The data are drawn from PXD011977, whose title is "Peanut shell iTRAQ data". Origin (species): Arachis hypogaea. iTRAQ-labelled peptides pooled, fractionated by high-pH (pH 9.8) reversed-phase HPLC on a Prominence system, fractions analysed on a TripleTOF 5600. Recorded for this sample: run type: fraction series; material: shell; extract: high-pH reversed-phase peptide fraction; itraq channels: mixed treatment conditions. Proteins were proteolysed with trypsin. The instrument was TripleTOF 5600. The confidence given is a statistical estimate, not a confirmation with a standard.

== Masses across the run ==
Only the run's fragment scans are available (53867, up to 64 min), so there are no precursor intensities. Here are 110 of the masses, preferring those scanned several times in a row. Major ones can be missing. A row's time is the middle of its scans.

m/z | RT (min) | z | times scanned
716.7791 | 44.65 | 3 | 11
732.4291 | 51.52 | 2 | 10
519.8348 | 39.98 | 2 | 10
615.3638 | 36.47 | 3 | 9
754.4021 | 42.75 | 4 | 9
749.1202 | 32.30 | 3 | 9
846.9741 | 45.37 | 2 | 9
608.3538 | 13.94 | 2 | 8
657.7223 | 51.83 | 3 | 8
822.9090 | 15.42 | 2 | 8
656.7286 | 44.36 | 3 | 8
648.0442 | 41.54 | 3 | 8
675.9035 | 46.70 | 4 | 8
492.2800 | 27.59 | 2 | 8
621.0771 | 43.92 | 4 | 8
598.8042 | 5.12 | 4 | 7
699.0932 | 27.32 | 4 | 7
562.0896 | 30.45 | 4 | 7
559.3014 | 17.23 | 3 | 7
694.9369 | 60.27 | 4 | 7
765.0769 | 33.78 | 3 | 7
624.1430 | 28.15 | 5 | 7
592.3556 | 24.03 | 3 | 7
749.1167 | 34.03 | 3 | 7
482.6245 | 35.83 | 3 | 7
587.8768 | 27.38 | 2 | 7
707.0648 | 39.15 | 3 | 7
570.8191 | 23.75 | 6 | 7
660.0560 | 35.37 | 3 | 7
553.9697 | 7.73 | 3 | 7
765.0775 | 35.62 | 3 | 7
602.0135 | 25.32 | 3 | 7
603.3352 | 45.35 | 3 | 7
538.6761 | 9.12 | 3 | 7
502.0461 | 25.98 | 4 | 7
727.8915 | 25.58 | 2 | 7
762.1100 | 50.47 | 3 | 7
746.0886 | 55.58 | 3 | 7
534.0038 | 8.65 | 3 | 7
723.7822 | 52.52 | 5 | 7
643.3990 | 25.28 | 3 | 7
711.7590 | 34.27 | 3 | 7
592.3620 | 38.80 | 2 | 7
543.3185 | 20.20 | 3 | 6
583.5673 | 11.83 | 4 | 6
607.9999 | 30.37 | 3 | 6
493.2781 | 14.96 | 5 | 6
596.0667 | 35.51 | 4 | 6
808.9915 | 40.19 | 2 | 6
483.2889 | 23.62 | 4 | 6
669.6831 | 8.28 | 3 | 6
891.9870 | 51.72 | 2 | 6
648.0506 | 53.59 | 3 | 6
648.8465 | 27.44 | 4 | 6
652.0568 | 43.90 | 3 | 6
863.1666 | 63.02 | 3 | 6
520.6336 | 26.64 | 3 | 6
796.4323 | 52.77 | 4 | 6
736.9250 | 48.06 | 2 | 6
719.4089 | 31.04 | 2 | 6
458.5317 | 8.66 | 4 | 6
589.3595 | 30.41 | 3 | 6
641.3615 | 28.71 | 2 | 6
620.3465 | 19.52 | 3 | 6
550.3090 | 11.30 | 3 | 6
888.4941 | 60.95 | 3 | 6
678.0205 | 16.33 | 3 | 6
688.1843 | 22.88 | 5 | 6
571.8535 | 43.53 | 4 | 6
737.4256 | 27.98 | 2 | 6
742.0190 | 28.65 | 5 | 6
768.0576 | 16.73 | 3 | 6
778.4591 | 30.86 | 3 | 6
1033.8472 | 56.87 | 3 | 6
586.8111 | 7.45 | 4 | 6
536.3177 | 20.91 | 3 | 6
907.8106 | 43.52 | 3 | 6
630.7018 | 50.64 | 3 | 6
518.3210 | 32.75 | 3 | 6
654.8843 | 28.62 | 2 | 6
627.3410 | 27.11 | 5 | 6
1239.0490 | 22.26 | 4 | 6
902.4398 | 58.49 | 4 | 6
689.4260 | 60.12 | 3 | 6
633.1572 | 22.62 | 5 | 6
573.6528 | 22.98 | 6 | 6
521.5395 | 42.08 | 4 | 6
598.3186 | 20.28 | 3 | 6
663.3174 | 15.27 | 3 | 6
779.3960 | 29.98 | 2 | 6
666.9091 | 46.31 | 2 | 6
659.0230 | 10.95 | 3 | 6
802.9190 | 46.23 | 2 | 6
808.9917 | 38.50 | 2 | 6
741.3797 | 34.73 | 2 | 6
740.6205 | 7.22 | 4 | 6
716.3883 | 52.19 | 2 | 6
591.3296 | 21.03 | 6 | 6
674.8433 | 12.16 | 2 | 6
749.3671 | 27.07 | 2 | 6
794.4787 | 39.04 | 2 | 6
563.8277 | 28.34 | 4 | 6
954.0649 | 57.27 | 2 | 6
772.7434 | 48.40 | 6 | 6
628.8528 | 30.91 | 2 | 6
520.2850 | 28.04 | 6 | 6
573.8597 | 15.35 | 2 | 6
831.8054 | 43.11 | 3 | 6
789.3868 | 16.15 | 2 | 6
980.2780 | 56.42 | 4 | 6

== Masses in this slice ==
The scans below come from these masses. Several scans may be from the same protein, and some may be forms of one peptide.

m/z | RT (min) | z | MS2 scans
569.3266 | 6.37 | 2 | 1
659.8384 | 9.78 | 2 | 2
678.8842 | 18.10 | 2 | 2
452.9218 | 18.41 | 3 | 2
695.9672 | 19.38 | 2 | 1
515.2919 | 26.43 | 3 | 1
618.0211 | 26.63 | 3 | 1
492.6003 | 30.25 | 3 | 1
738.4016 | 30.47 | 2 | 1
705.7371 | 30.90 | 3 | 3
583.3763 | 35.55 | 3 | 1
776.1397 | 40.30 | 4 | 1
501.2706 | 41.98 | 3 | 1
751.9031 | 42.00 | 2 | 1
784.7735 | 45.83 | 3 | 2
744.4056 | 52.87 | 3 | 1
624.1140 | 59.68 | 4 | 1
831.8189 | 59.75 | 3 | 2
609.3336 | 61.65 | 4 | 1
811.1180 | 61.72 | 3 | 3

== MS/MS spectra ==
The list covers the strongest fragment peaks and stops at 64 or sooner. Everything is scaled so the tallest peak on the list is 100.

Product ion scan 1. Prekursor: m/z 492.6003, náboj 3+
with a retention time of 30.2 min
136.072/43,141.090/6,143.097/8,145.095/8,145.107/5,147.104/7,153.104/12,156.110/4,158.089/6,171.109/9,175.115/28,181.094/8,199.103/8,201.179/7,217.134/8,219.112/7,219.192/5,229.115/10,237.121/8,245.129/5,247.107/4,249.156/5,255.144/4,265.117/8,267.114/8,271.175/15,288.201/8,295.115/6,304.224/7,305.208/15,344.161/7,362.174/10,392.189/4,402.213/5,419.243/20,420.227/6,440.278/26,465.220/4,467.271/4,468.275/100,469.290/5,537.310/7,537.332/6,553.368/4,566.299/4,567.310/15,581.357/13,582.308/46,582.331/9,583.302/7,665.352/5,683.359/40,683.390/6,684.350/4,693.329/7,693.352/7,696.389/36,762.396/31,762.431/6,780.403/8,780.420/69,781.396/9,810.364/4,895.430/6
Suggested sequence: [iTRAQ8plex]-YIDPTYMIR
Conf.: confident
From: ATP-dependent 6-phosphofructokinase (PFK, A0A445D399)
Identified fragments: b1 = 468.275; y4 = 582.308; y5 = 683.359; b3 = 696.389; y6-H2O = 762.396; a1 = 440.278; y3 = 419.243; y2-NH3 = 271.175; b2 = 581.357; y6 = 780.403; int. TY-CO = 237.121; int. TY = 265.117; y2 = 288.201; y7 = 895.430; y5-H2O = 665.352; y3-NH3 = 402.213; int. TY-H2O = 247.107; a2 = 553.368

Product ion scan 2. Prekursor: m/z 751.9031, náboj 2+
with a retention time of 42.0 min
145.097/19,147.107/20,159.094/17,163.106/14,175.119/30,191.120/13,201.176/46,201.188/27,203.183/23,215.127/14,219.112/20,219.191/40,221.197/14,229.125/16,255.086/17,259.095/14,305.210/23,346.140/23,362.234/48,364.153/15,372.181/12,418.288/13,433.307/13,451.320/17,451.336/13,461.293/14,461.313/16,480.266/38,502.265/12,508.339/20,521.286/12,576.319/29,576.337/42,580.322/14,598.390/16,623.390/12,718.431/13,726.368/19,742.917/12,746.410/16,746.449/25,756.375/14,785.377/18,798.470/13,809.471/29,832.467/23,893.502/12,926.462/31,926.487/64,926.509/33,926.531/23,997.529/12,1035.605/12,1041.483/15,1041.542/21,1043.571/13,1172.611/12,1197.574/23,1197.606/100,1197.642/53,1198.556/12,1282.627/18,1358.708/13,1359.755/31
Suggested sequence: [iTRAQ8plex]-GVDGLFESFAR selected as M+1
Conf.: confident
From: tRNA-5-taurinomethyluridine 2-sulfurtransferase (Ahy_A02g009581, A0A445EHG4)
Identified fragments: b1 = 362.234; b3 = 576.337; y4 = 480.266; y8 = 926.462; y1 = 175.119; b5 = 746.449; y9 = 1041.483; y6 = 756.375; a2 = 433.307; b6 = 893.502

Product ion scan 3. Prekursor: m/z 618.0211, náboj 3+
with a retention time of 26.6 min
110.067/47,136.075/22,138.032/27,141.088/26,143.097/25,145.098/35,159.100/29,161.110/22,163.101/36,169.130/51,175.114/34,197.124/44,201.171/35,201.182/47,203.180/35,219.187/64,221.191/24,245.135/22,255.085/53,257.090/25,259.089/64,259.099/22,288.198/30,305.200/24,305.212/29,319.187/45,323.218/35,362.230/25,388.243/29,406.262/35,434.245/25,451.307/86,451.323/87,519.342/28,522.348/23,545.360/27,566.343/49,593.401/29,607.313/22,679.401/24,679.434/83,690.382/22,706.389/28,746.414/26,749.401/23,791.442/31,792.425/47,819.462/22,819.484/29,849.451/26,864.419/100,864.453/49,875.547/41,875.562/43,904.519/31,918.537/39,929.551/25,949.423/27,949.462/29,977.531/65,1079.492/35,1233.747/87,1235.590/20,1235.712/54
Suggested sequence: [iTRAQ8plex]-TIDN[Deamidated]DIPVIDK[iTRAQ8plex]
Conf.: confident
From: ATP-dependent 6-phosphofructokinase (PFK, A0A445D399)
Identified fragments: b5 = 864.419; y1 = 451.323; y3 = 679.434; y2 = 566.343; y5 = 875.547; b1 = 406.262; intact tag = 305.212; b2 = 519.342; b4 = 749.401

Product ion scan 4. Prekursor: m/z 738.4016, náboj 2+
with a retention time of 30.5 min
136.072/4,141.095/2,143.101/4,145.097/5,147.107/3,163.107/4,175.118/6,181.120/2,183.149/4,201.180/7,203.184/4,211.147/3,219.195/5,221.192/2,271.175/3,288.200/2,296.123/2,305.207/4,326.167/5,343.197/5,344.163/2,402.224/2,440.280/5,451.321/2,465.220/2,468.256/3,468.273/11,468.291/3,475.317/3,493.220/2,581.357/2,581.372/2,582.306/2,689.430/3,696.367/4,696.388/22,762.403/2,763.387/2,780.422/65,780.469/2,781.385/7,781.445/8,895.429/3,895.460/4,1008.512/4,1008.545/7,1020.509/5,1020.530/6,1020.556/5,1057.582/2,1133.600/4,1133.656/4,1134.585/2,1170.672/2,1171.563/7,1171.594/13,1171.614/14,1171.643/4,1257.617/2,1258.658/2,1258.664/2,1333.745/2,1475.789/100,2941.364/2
Same neutral mass as scan 1, at another charge and at about the same time. Shared peaks include that scan's b1, b2, b3, y2, y4 and y7.
Suggested sequence: [iTRAQ8plex]-YIDPTYMIR
Conf.: confident
From: ATP-dependent 6-phosphofructokinase (PFK, A0A445D399)
Identified fragments: b3 = 696.388; b1 = 468.273; y1 = 175.118; int. IDP = 326.167; a1 = 440.280; y8 = 1008.512; y2-NH3 = 271.175; y7 = 895.429; b2 = 581.357; y6-NH3 = 763.387; y4 = 582.306; y2 = 288.200

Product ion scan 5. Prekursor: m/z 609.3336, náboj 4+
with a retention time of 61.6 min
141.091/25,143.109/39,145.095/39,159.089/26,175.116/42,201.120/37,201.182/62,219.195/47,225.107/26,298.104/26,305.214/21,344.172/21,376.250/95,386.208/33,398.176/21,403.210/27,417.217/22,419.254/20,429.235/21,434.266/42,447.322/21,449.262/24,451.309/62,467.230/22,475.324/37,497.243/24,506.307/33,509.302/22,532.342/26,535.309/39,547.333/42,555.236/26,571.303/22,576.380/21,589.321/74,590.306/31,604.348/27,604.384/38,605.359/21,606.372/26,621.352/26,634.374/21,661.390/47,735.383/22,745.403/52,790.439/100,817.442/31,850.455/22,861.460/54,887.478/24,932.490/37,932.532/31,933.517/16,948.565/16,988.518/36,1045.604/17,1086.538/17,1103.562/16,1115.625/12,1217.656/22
Suggested sequence: [iTRAQ8plex]-AVEGEAAIAVLDTAAGVWLDR selected as M+3
Conf.: confident
From: Serine/threonine-protein phosphatase (Ahy_A02g006024, A0A445E8Z0)
Identified fragments: b5 = 790.439; b1 = 376.250; y4 = 589.321; b6 = 861.460; y6 = 745.403; b4 = 661.390; y1 = 175.116; b2 = 475.324; b7 = 932.490; y9 = 988.518; y3-NH3 = 386.208; imm(W) = 159.089; y8 = 887.478; y4-H2O = 571.303; a3 = 576.380; a2 = 447.322; intact tag = 305.214; int. VLDT = 429.235; b8 = 1045.604; y10-NH3 = 1086.538; y10 = 1103.562

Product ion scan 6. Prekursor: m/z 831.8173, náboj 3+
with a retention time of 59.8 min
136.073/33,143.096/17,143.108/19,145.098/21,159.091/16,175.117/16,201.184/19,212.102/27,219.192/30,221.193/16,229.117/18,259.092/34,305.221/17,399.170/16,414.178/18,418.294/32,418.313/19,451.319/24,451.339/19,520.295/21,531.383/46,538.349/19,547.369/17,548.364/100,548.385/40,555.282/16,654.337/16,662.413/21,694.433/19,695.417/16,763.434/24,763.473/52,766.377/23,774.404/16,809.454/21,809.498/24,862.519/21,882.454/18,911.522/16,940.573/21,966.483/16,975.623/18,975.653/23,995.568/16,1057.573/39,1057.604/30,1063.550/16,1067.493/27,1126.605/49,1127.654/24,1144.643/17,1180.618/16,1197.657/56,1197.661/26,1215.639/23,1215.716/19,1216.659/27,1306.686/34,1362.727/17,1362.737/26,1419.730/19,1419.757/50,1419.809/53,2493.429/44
Suggested sequence: [iTRAQ8plex]-LLYDTFSAFGVIVTNPK[iTRAQ8plex]
Conf.: confident
From: RRM domain-containing protein (Ahy_A09g045031, A0A445BLD0)
Identified fragments: y2 = 548.364; b8-H2O = 1197.657; y11-NH3 = 1419.809; y4 = 763.473; b10 = 1419.757; b7-H2O = 1126.605; b2 = 531.383; parent = 2493.429; b6 = 1057.573; b1 = 418.294; y1 = 451.319; b8 = 1215.639; y5 = 862.519; y3 = 662.413; b3 = 694.433; y6 = 975.623; b9 = 1362.727

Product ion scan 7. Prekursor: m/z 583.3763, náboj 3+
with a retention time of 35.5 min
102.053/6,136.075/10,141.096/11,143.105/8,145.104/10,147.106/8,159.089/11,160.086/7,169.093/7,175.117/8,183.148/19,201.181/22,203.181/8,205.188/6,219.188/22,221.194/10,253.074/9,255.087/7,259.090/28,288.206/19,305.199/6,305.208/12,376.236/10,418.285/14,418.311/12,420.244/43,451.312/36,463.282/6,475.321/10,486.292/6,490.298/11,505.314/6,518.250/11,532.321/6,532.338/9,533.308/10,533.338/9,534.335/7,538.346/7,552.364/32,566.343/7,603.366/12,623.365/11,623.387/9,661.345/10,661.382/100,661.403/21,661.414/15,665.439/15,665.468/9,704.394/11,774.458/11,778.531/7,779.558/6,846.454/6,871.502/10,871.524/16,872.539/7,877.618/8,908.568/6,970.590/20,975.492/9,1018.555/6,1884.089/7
Suggested sequence: [iTRAQ8plex]-DIQPIVLLTK[iTRAQ8plex]
Conf.: confident
From: Protein DCL (Ahy_A07g032159, A0A445C668)
Identified fragments: b3 = 661.382; b1 = 420.244; y1 = 451.312; y2 = 552.364; b6 = 970.590; b5 = 871.524; y3 = 665.439; y5 = 877.618; y4 = 778.531

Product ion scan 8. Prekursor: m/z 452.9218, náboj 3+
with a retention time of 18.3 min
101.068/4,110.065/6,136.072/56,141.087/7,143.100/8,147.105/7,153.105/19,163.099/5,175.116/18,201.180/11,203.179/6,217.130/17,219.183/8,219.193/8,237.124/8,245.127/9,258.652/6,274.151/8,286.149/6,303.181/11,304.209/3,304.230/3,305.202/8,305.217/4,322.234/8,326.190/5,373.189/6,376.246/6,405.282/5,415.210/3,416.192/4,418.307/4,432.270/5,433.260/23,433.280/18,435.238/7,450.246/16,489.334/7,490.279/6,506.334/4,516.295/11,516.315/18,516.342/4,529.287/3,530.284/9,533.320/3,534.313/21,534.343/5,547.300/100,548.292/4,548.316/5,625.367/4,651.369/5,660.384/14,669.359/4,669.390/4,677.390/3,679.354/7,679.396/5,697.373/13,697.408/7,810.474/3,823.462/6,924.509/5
Suggested sequence: [iTRAQ8plex]-QTYIPFQR
Conf.: confident
From: a variant or close relative of ATP-dependent 6-phosphofructokinase (PFK, A0A445D399)
Identified fragments: y4 = 547.300; b2 = 534.313; b2-H2O = 516.315; y1 = 175.116; y3 = 450.246; y5 = 660.384; b3 = 697.373; y2 = 303.181; y4^2 = 274.151; y2-NH3 = 286.149; int. PFQ = 373.189; y6 = 823.462; a1 = 405.282; y7 = 924.509; a3 = 669.390; a2 = 506.334; b4 = 810.474; y4-H2O = 529.287

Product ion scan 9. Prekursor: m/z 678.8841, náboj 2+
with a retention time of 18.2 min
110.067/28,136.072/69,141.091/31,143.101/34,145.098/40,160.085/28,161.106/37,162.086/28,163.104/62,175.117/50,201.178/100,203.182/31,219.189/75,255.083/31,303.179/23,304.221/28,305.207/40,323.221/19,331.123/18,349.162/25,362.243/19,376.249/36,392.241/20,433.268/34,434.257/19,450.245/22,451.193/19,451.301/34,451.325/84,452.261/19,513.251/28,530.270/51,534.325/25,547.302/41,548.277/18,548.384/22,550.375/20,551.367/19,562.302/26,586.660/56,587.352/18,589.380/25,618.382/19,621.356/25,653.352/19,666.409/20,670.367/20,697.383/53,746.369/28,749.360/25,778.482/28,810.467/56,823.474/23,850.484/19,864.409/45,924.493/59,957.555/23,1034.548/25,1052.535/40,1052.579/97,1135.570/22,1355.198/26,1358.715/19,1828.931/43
The same neutral mass as scan 8, in a different charge state and at about the same time. Recurring here: scan 8's b2, b3, b4, y1, y2, y3, y4 and y7.
Suggested sequence: [iTRAQ8plex]-QTYIPFQR
Conf.: confident
From: a variant or close relative of ATP-dependent 6-phosphofructokinase (PFK, A0A445D399)
Identified fragments: y7 = 924.493; b4 = 810.467; b3 = 697.383; y4-NH3 = 530.270; y1 = 175.117; y4 = 547.302; b1 = 433.268; b2 = 534.325; y2 = 303.179; y3 = 450.245; parent-NH3^2 = 670.367

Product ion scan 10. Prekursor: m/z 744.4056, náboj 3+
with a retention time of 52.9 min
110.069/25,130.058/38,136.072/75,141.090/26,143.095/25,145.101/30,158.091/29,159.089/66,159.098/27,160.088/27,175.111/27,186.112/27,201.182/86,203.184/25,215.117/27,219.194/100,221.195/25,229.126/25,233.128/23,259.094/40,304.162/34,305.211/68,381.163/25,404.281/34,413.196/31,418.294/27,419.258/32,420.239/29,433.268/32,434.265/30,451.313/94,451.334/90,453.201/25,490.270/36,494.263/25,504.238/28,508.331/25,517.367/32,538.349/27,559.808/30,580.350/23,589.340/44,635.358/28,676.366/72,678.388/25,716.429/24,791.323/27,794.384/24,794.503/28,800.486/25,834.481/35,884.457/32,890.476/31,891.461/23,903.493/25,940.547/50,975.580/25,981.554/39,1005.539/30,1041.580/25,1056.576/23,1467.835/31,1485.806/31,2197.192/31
Suggested sequence: not identified

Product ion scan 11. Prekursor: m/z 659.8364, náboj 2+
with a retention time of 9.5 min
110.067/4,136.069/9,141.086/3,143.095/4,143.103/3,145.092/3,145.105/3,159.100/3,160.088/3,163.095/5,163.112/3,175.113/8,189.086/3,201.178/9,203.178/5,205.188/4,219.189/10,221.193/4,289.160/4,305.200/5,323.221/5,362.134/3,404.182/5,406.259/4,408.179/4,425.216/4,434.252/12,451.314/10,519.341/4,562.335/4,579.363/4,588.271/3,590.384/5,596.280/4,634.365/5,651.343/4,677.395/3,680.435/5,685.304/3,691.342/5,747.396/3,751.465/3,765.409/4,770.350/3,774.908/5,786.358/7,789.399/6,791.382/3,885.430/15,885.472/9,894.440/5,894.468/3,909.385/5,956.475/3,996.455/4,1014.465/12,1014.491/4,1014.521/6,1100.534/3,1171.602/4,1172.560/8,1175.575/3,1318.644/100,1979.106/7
Suggested sequence: [iTRAQ8plex]-EVTMEYSR
Conf.: fairly confident
From: Fe2OG dioxygenase domain-containing protein (Ahy_B05g074052, A0A444YXU3)
Identified fragments: y7 = 885.430; b1 = 434.252; y6 = 786.358; b3 = 634.365; y3 = 425.216; a1 = 406.259; b4 = 765.409; b5 = 894.468; b4-H2O = 747.396; y5 = 685.304

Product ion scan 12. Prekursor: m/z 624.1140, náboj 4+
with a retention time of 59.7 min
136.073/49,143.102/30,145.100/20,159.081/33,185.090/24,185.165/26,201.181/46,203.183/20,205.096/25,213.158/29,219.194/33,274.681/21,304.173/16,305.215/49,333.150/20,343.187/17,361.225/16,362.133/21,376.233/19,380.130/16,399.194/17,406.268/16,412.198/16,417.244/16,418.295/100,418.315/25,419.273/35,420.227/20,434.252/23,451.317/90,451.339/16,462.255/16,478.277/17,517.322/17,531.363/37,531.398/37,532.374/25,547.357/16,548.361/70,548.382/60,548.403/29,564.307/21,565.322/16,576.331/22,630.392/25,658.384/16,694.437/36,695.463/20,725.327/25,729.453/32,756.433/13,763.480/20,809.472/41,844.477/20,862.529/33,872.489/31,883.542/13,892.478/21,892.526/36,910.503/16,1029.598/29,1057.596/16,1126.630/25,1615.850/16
The same neutral mass as scan 6, in a different charge state and at about the same time. Shared peaks include scan 6's b1, b3, b6, y1, y2 and y5.
Suggested sequence: [iTRAQ8plex]-LLYDTFSAFGVIVTNPK[iTRAQ8plex]
Conf.: confident
From: RRM domain-containing protein (Ahy_A09g045031, A0A445BLD0)
Identified fragments: b1 = 418.295; y1 = 451.317; y2 = 548.361; imm(Y) = 136.073; b4 = 809.472; b5-H2O = 892.526; b3 = 694.437; y5 = 862.529; b7-H2O = 1126.630; b5 = 910.503; b6 = 1057.596

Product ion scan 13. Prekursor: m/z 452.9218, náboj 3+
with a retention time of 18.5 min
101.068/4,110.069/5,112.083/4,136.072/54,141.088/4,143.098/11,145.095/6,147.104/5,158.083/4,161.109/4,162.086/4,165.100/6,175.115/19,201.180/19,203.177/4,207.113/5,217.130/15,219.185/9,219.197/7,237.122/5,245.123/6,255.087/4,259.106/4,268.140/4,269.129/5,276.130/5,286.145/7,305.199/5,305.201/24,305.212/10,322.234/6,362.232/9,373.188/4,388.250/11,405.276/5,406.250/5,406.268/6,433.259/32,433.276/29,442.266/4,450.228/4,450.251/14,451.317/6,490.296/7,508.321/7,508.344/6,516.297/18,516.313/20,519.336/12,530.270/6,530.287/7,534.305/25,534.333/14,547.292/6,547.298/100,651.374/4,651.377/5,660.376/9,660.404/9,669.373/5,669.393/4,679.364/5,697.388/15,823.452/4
The same precursor as scan 8 and at about the same time. Shared peaks include that scan's b3, y3, y4 and y6.
Suggested sequence: [iTRAQ8plex]-QTYIPFQR
Conf.: fairly confident
From: a variant or close relative of ATP-dependent 6-phosphofructokinase (PFK, A0A445D399)
Identified fragments: y4 = 547.298; b1 = 433.276; b2-H2O = 516.313; b3 = 697.388; y3 = 450.251; intact tag = 305.212; y4-NH3 = 530.270; a1 = 405.276; a3 = 669.393; y6 = 823.452; int. PFQ = 373.188

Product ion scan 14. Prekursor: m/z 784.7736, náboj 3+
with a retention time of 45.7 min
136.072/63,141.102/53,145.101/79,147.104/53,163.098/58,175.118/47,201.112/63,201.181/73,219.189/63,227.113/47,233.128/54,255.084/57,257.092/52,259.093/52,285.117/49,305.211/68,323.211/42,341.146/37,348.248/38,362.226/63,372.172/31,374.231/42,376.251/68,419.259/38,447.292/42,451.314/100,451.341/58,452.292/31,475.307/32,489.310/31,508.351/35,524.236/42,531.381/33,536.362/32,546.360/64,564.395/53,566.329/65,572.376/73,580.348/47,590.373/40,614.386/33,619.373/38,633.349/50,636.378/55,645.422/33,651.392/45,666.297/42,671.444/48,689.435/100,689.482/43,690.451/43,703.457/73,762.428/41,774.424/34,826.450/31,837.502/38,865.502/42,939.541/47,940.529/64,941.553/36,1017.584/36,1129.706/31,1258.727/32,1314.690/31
Suggested sequence: no reliable match

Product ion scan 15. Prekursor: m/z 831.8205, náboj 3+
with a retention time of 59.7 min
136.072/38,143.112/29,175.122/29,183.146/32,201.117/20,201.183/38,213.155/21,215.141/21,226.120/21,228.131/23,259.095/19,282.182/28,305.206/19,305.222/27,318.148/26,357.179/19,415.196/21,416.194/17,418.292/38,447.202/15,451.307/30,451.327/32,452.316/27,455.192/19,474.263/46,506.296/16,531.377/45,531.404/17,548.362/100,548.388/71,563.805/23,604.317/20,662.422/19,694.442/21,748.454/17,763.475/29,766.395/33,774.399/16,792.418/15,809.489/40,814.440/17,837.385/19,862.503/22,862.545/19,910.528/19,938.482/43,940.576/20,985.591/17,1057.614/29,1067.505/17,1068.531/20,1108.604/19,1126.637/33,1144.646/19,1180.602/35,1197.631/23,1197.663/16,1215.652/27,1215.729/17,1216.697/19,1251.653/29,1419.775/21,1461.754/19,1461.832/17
Same precursor as scan 6 and at about the same time. Shared peaks include scan 6's b1, b2, b3, b8, y1, y2, y3 and y4.
Suggested sequence: [iTRAQ8plex]-LLYDTFSAFGVIVTNPK[iTRAQ8plex]
Conf.: confident
From: RRM domain-containing protein (Ahy_A09g045031, A0A445BLD0)
Identified fragments: y2 = 548.362; b2 = 531.377; b1 = 418.292; y1 = 451.327; y4 = 763.475; b8 = 1215.652; b8-H2O = 1197.631; b3 = 694.442; y3 = 662.422; y5 = 862.545; b5 = 910.528

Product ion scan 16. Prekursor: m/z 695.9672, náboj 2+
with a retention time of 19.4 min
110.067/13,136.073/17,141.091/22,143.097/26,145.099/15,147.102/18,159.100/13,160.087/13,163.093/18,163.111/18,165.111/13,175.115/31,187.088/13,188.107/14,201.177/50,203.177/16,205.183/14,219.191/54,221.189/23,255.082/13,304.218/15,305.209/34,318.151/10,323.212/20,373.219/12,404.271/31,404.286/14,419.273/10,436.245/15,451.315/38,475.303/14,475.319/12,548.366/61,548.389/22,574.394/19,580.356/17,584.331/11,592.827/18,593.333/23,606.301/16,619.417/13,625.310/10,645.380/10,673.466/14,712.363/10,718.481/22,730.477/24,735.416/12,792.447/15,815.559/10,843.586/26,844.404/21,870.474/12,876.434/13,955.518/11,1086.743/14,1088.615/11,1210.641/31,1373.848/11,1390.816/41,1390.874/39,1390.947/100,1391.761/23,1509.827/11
Suggested sequence: [iTRAQ8plex]-VAVVGIPK[iTRAQ8plex]
Conf.: confident
From: ATP-dependent 6-phosphofructokinase (PFK, A0A445D399)
Identified fragments: y2 = 548.366; y1 = 451.315; b5 = 730.477; y4 = 718.481; b3 = 574.394; b1 = 404.286; b4 = 673.466; b2 = 475.319

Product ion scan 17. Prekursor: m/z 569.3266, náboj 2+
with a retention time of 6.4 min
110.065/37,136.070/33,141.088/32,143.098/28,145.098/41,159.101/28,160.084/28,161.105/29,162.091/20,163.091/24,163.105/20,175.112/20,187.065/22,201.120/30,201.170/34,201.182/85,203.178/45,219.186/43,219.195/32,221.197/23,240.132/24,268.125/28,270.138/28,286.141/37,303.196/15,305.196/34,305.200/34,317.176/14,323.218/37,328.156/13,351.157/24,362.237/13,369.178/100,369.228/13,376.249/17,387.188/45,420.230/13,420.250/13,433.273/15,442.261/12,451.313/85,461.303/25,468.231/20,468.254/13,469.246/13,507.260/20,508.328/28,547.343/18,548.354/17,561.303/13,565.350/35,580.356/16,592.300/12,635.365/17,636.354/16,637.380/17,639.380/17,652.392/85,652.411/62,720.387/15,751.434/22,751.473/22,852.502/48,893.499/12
Suggested sequence: [Acetyl]-GSVTVSNK[iTRAQ8plex]
Conf.: confident
From: ATP-dependent 6-phosphofructokinase (PFK, A0A445D399)
Identified fragments: b4-H2O = 369.178; y1 = 451.313; y3 = 652.392; y5 = 852.502; b4 = 387.188; b3 = 286.141; y2 = 565.350; b3-H2O = 268.125; y4 = 751.473; y3-NH3 = 635.365; b5-H2O = 468.254

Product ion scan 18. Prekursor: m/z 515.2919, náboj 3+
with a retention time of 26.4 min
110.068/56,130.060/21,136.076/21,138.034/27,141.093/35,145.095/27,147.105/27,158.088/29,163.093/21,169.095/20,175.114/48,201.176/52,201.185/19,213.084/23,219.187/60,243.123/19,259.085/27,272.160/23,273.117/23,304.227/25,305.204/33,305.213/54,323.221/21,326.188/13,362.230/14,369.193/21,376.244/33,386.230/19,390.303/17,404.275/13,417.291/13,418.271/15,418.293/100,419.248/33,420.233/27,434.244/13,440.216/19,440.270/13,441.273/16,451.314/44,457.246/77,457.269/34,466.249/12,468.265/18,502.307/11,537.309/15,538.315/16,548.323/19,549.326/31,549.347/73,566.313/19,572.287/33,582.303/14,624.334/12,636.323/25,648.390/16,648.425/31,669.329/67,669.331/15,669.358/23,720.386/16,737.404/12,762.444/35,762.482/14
Suggested sequence: [iTRAQ8plex]-LMVNLPDAPNR
Conf.: confident
From: AAA+ ATPase domain-containing protein (Ahy_A08g041238, A0A445C241)
Identified fragments: b1 = 418.293; y4 = 457.246; b2 = 549.347; intact tag = 305.213; b4 = 762.444; y5 = 572.287; y3-NH3 = 369.193; y8-NH3^2 = 440.216; a1 = 390.303; y6 = 669.331

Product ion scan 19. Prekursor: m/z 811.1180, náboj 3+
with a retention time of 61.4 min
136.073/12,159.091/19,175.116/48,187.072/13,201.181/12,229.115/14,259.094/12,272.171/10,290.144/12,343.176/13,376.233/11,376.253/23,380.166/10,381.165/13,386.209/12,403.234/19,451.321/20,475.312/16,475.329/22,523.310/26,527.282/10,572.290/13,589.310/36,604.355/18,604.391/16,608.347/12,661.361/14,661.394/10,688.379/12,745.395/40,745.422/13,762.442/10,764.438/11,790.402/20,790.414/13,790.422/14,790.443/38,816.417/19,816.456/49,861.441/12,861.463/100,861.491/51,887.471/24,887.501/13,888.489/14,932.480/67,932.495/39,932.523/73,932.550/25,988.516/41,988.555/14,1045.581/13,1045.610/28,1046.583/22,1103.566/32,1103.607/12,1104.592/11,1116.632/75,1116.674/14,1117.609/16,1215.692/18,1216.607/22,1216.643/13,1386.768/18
Suggested sequence: [iTRAQ8plex]-AVEGEAAIAVLDTAAGVWLDR
Conf.: confident
From: Serine/threonine-protein phosphatase (Ahy_A02g006024, A0A445E8Z0)
Identified fragments: b6 = 861.463; b9 = 1116.632; y1 = 175.116; y9 = 988.516; y6 = 745.395; b7 = 932.495; y4 = 589.310; y10 = 1103.566; y8 = 887.471; b1 = 376.253; imm(W) = 159.091; y3 = 403.234; b10 = 1215.692; b3 = 604.355; b2 = 475.312; b5 = 790.422; b8 = 1045.581; y11 = 1216.643; int. EG = 187.072; y4-NH3 = 572.290; int. GVW = 343.176; y2 = 290.144; y3-NH3 = 386.209; y5 = 688.379; b4 = 661.394

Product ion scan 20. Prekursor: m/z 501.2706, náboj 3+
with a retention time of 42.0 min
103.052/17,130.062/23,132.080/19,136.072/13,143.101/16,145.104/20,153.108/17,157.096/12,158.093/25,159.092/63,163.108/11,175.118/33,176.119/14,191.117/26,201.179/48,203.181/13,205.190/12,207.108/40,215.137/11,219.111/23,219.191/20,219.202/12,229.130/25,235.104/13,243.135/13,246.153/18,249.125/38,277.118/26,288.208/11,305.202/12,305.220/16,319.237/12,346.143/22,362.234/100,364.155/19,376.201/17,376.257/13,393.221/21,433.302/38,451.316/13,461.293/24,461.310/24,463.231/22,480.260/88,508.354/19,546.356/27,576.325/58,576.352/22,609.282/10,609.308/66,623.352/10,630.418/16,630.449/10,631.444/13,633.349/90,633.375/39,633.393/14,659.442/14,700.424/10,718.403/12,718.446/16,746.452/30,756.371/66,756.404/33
Suggested sequence: [iTRAQ8plex]-GVDGLFESFAR
Conf.: confident
From: tRNA-5-taurinomethyluridine 2-sulfurtransferase (Ahy_A02g009581, A0A445EHG4)
Identified fragments: b1 = 362.234; b4 = 633.349; y4 = 480.260; y5 = 609.308; y6 = 756.371; b3 = 576.325; a2 = 433.302; int. FE-CO = 249.125; y1 = 175.118; int. FE = 277.118; int. FA-CO = 191.117; y2-NH3 = 229.130; y1-NH3 = 158.093; b2 = 461.310; int. FA = 219.111; y4-NH3 = 463.231; y3 = 393.221; y2 = 246.153; y3-NH3 = 376.201

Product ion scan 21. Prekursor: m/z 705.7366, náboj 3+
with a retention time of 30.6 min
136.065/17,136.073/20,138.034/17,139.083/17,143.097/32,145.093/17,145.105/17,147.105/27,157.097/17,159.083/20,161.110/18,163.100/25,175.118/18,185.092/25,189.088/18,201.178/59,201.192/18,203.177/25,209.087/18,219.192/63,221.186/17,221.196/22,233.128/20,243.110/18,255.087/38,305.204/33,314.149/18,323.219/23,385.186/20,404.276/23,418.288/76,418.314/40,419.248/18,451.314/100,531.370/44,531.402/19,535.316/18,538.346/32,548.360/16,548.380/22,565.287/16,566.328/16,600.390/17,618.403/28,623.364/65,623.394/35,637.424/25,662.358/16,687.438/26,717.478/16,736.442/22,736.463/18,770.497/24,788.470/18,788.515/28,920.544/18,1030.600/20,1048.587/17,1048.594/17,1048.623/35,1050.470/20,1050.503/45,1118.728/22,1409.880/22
Suggested sequence: [iTRAQ8plex]-LLSSTNQPSFLGDK[iTRAQ8plex]
Conf.: fairly confident
From: ATP-dependent 6-phosphofructokinase (PFK, A0A445D399)
Identified fragments: y1 = 451.314; b1 = 418.288; y3 = 623.364; b2 = 531.370; b3 = 618.403; b4-H2O = 687.438; y4 = 736.442; b7-H2O = 1030.600; b6 = 920.544; b5-H2O = 788.470; b7 = 1048.594; b3-H2O = 600.390

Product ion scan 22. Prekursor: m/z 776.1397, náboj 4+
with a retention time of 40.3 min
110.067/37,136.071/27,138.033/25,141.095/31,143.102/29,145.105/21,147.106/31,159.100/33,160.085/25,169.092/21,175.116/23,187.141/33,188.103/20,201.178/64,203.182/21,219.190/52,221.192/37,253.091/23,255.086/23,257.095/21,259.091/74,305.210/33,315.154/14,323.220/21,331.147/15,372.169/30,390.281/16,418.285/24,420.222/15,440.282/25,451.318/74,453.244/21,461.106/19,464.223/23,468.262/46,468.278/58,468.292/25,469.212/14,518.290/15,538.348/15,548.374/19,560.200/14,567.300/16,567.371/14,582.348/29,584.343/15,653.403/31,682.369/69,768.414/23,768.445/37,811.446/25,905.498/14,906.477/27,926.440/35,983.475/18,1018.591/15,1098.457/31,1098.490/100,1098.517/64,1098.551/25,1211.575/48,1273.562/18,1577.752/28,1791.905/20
Suggested sequence: [iTRAQ8plex]-YVDEDGDLVTLVDDDDLHDAMK[iTRAQ8plex]
Conf.: confident
From: ZZ-type domain-containing protein (Ahy_A01g002202, A0A445EQK7)
Identified fragments: b7 = 1098.490; y1 = 451.318; b3 = 682.369; b1 = 468.278; b8 = 1211.575; b5 = 926.440; intact tag = 305.210; y3 = 653.403; y2 = 582.348; y11 = 1577.752; a1 = 440.282; y4 = 768.414; y5^2 = 453.244; y13 = 1791.905; b6 = 983.475; y7^2 = 567.300; y5 = 905.498

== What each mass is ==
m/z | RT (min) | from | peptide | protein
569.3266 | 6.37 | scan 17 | [Acetyl]-GSVTVSNK[iTRAQ8plex] | PFK
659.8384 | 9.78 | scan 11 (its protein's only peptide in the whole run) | [iTRAQ8plex]-EVTMEYSR | Fe2OG dioxygenase domain-containing protein (A0A444YXU3) (rests on one peptide)
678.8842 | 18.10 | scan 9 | [iTRAQ8plex]-QTYIPFQR | a variant or close relative of PFK
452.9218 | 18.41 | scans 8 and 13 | [iTRAQ8plex]-QTYIPFQR | a variant or close relative of PFK
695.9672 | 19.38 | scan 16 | [iTRAQ8plex]-VAVVGIPK[iTRAQ8plex] | PFK
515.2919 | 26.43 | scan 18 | [iTRAQ8plex]-LMVNLPDAPNR | AAA+ ATPase domain-containing protein (A0A445C241)
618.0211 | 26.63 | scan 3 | [iTRAQ8plex]-TIDN[Deamidated]DIPVIDK[iTRAQ8plex] | PFK
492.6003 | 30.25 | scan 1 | [iTRAQ8plex]-YIDPTYMIR | PFK
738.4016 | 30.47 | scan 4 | [iTRAQ8plex]-YIDPTYMIR | PFK
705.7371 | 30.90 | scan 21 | [iTRAQ8plex]-LLSSTNQPSFLGDK[iTRAQ8plex] | PFK
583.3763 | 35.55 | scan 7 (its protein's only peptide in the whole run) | [iTRAQ8plex]-DIQPIVLLTK[iTRAQ8plex] | Protein DCL (A0A445C668) (rests on one peptide)
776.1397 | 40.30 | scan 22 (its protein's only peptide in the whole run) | [iTRAQ8plex]-YVDEDGDLVTLVDDDDLHDAMK[iTRAQ8plex] | ZZ-type domain-containing protein (A0A445EQK7) (rests on one peptide)
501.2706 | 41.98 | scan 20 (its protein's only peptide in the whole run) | [iTRAQ8plex]-GVDGLFESFAR | tRNA-5-taurinomethyluridine 2-sulfurtransferase (A0A445EHG4) (rests on one peptide)
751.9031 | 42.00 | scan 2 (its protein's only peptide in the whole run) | [iTRAQ8plex]-GVDGLFESFAR selected as M+1 | tRNA-5-taurinomethyluridine 2-sulfurtransferase (A0A445EHG4) (rests on one peptide)
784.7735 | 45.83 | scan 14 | unassigned | -
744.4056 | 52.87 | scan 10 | unassigned | -
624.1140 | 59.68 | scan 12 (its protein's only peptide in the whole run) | [iTRAQ8plex]-LLYDTFSAFGVIVTNPK[iTRAQ8plex] | RRM domain-containing protein (A0A445BLD0) (rests on one peptide)
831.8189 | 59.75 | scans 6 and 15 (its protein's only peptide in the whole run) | [iTRAQ8plex]-LLYDTFSAFGVIVTNPK[iTRAQ8plex] | RRM domain-containing protein (A0A445BLD0) (rests on one peptide)
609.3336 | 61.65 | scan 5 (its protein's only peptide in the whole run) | [iTRAQ8plex]-AVEGEAAIAVLDTAAGVWLDR selected as M+3 | Serine/threonine-protein phosphatase (A0A445E8Z0) (rests on one peptide)
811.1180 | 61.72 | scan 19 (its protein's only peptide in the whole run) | [iTRAQ8plex]-AVEGEAAIAVLDTAAGVWLDR | Serine/threonine-protein phosphatase (A0A445E8Z0) (rests on one peptide)

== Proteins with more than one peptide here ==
- Scans 1, 3, 4, 8, 9, 13, 16, 17 and 21: 6 peptides of ATP-dependent 6-phosphofructokinase (PFK, A0A445D399) or of its close relatives.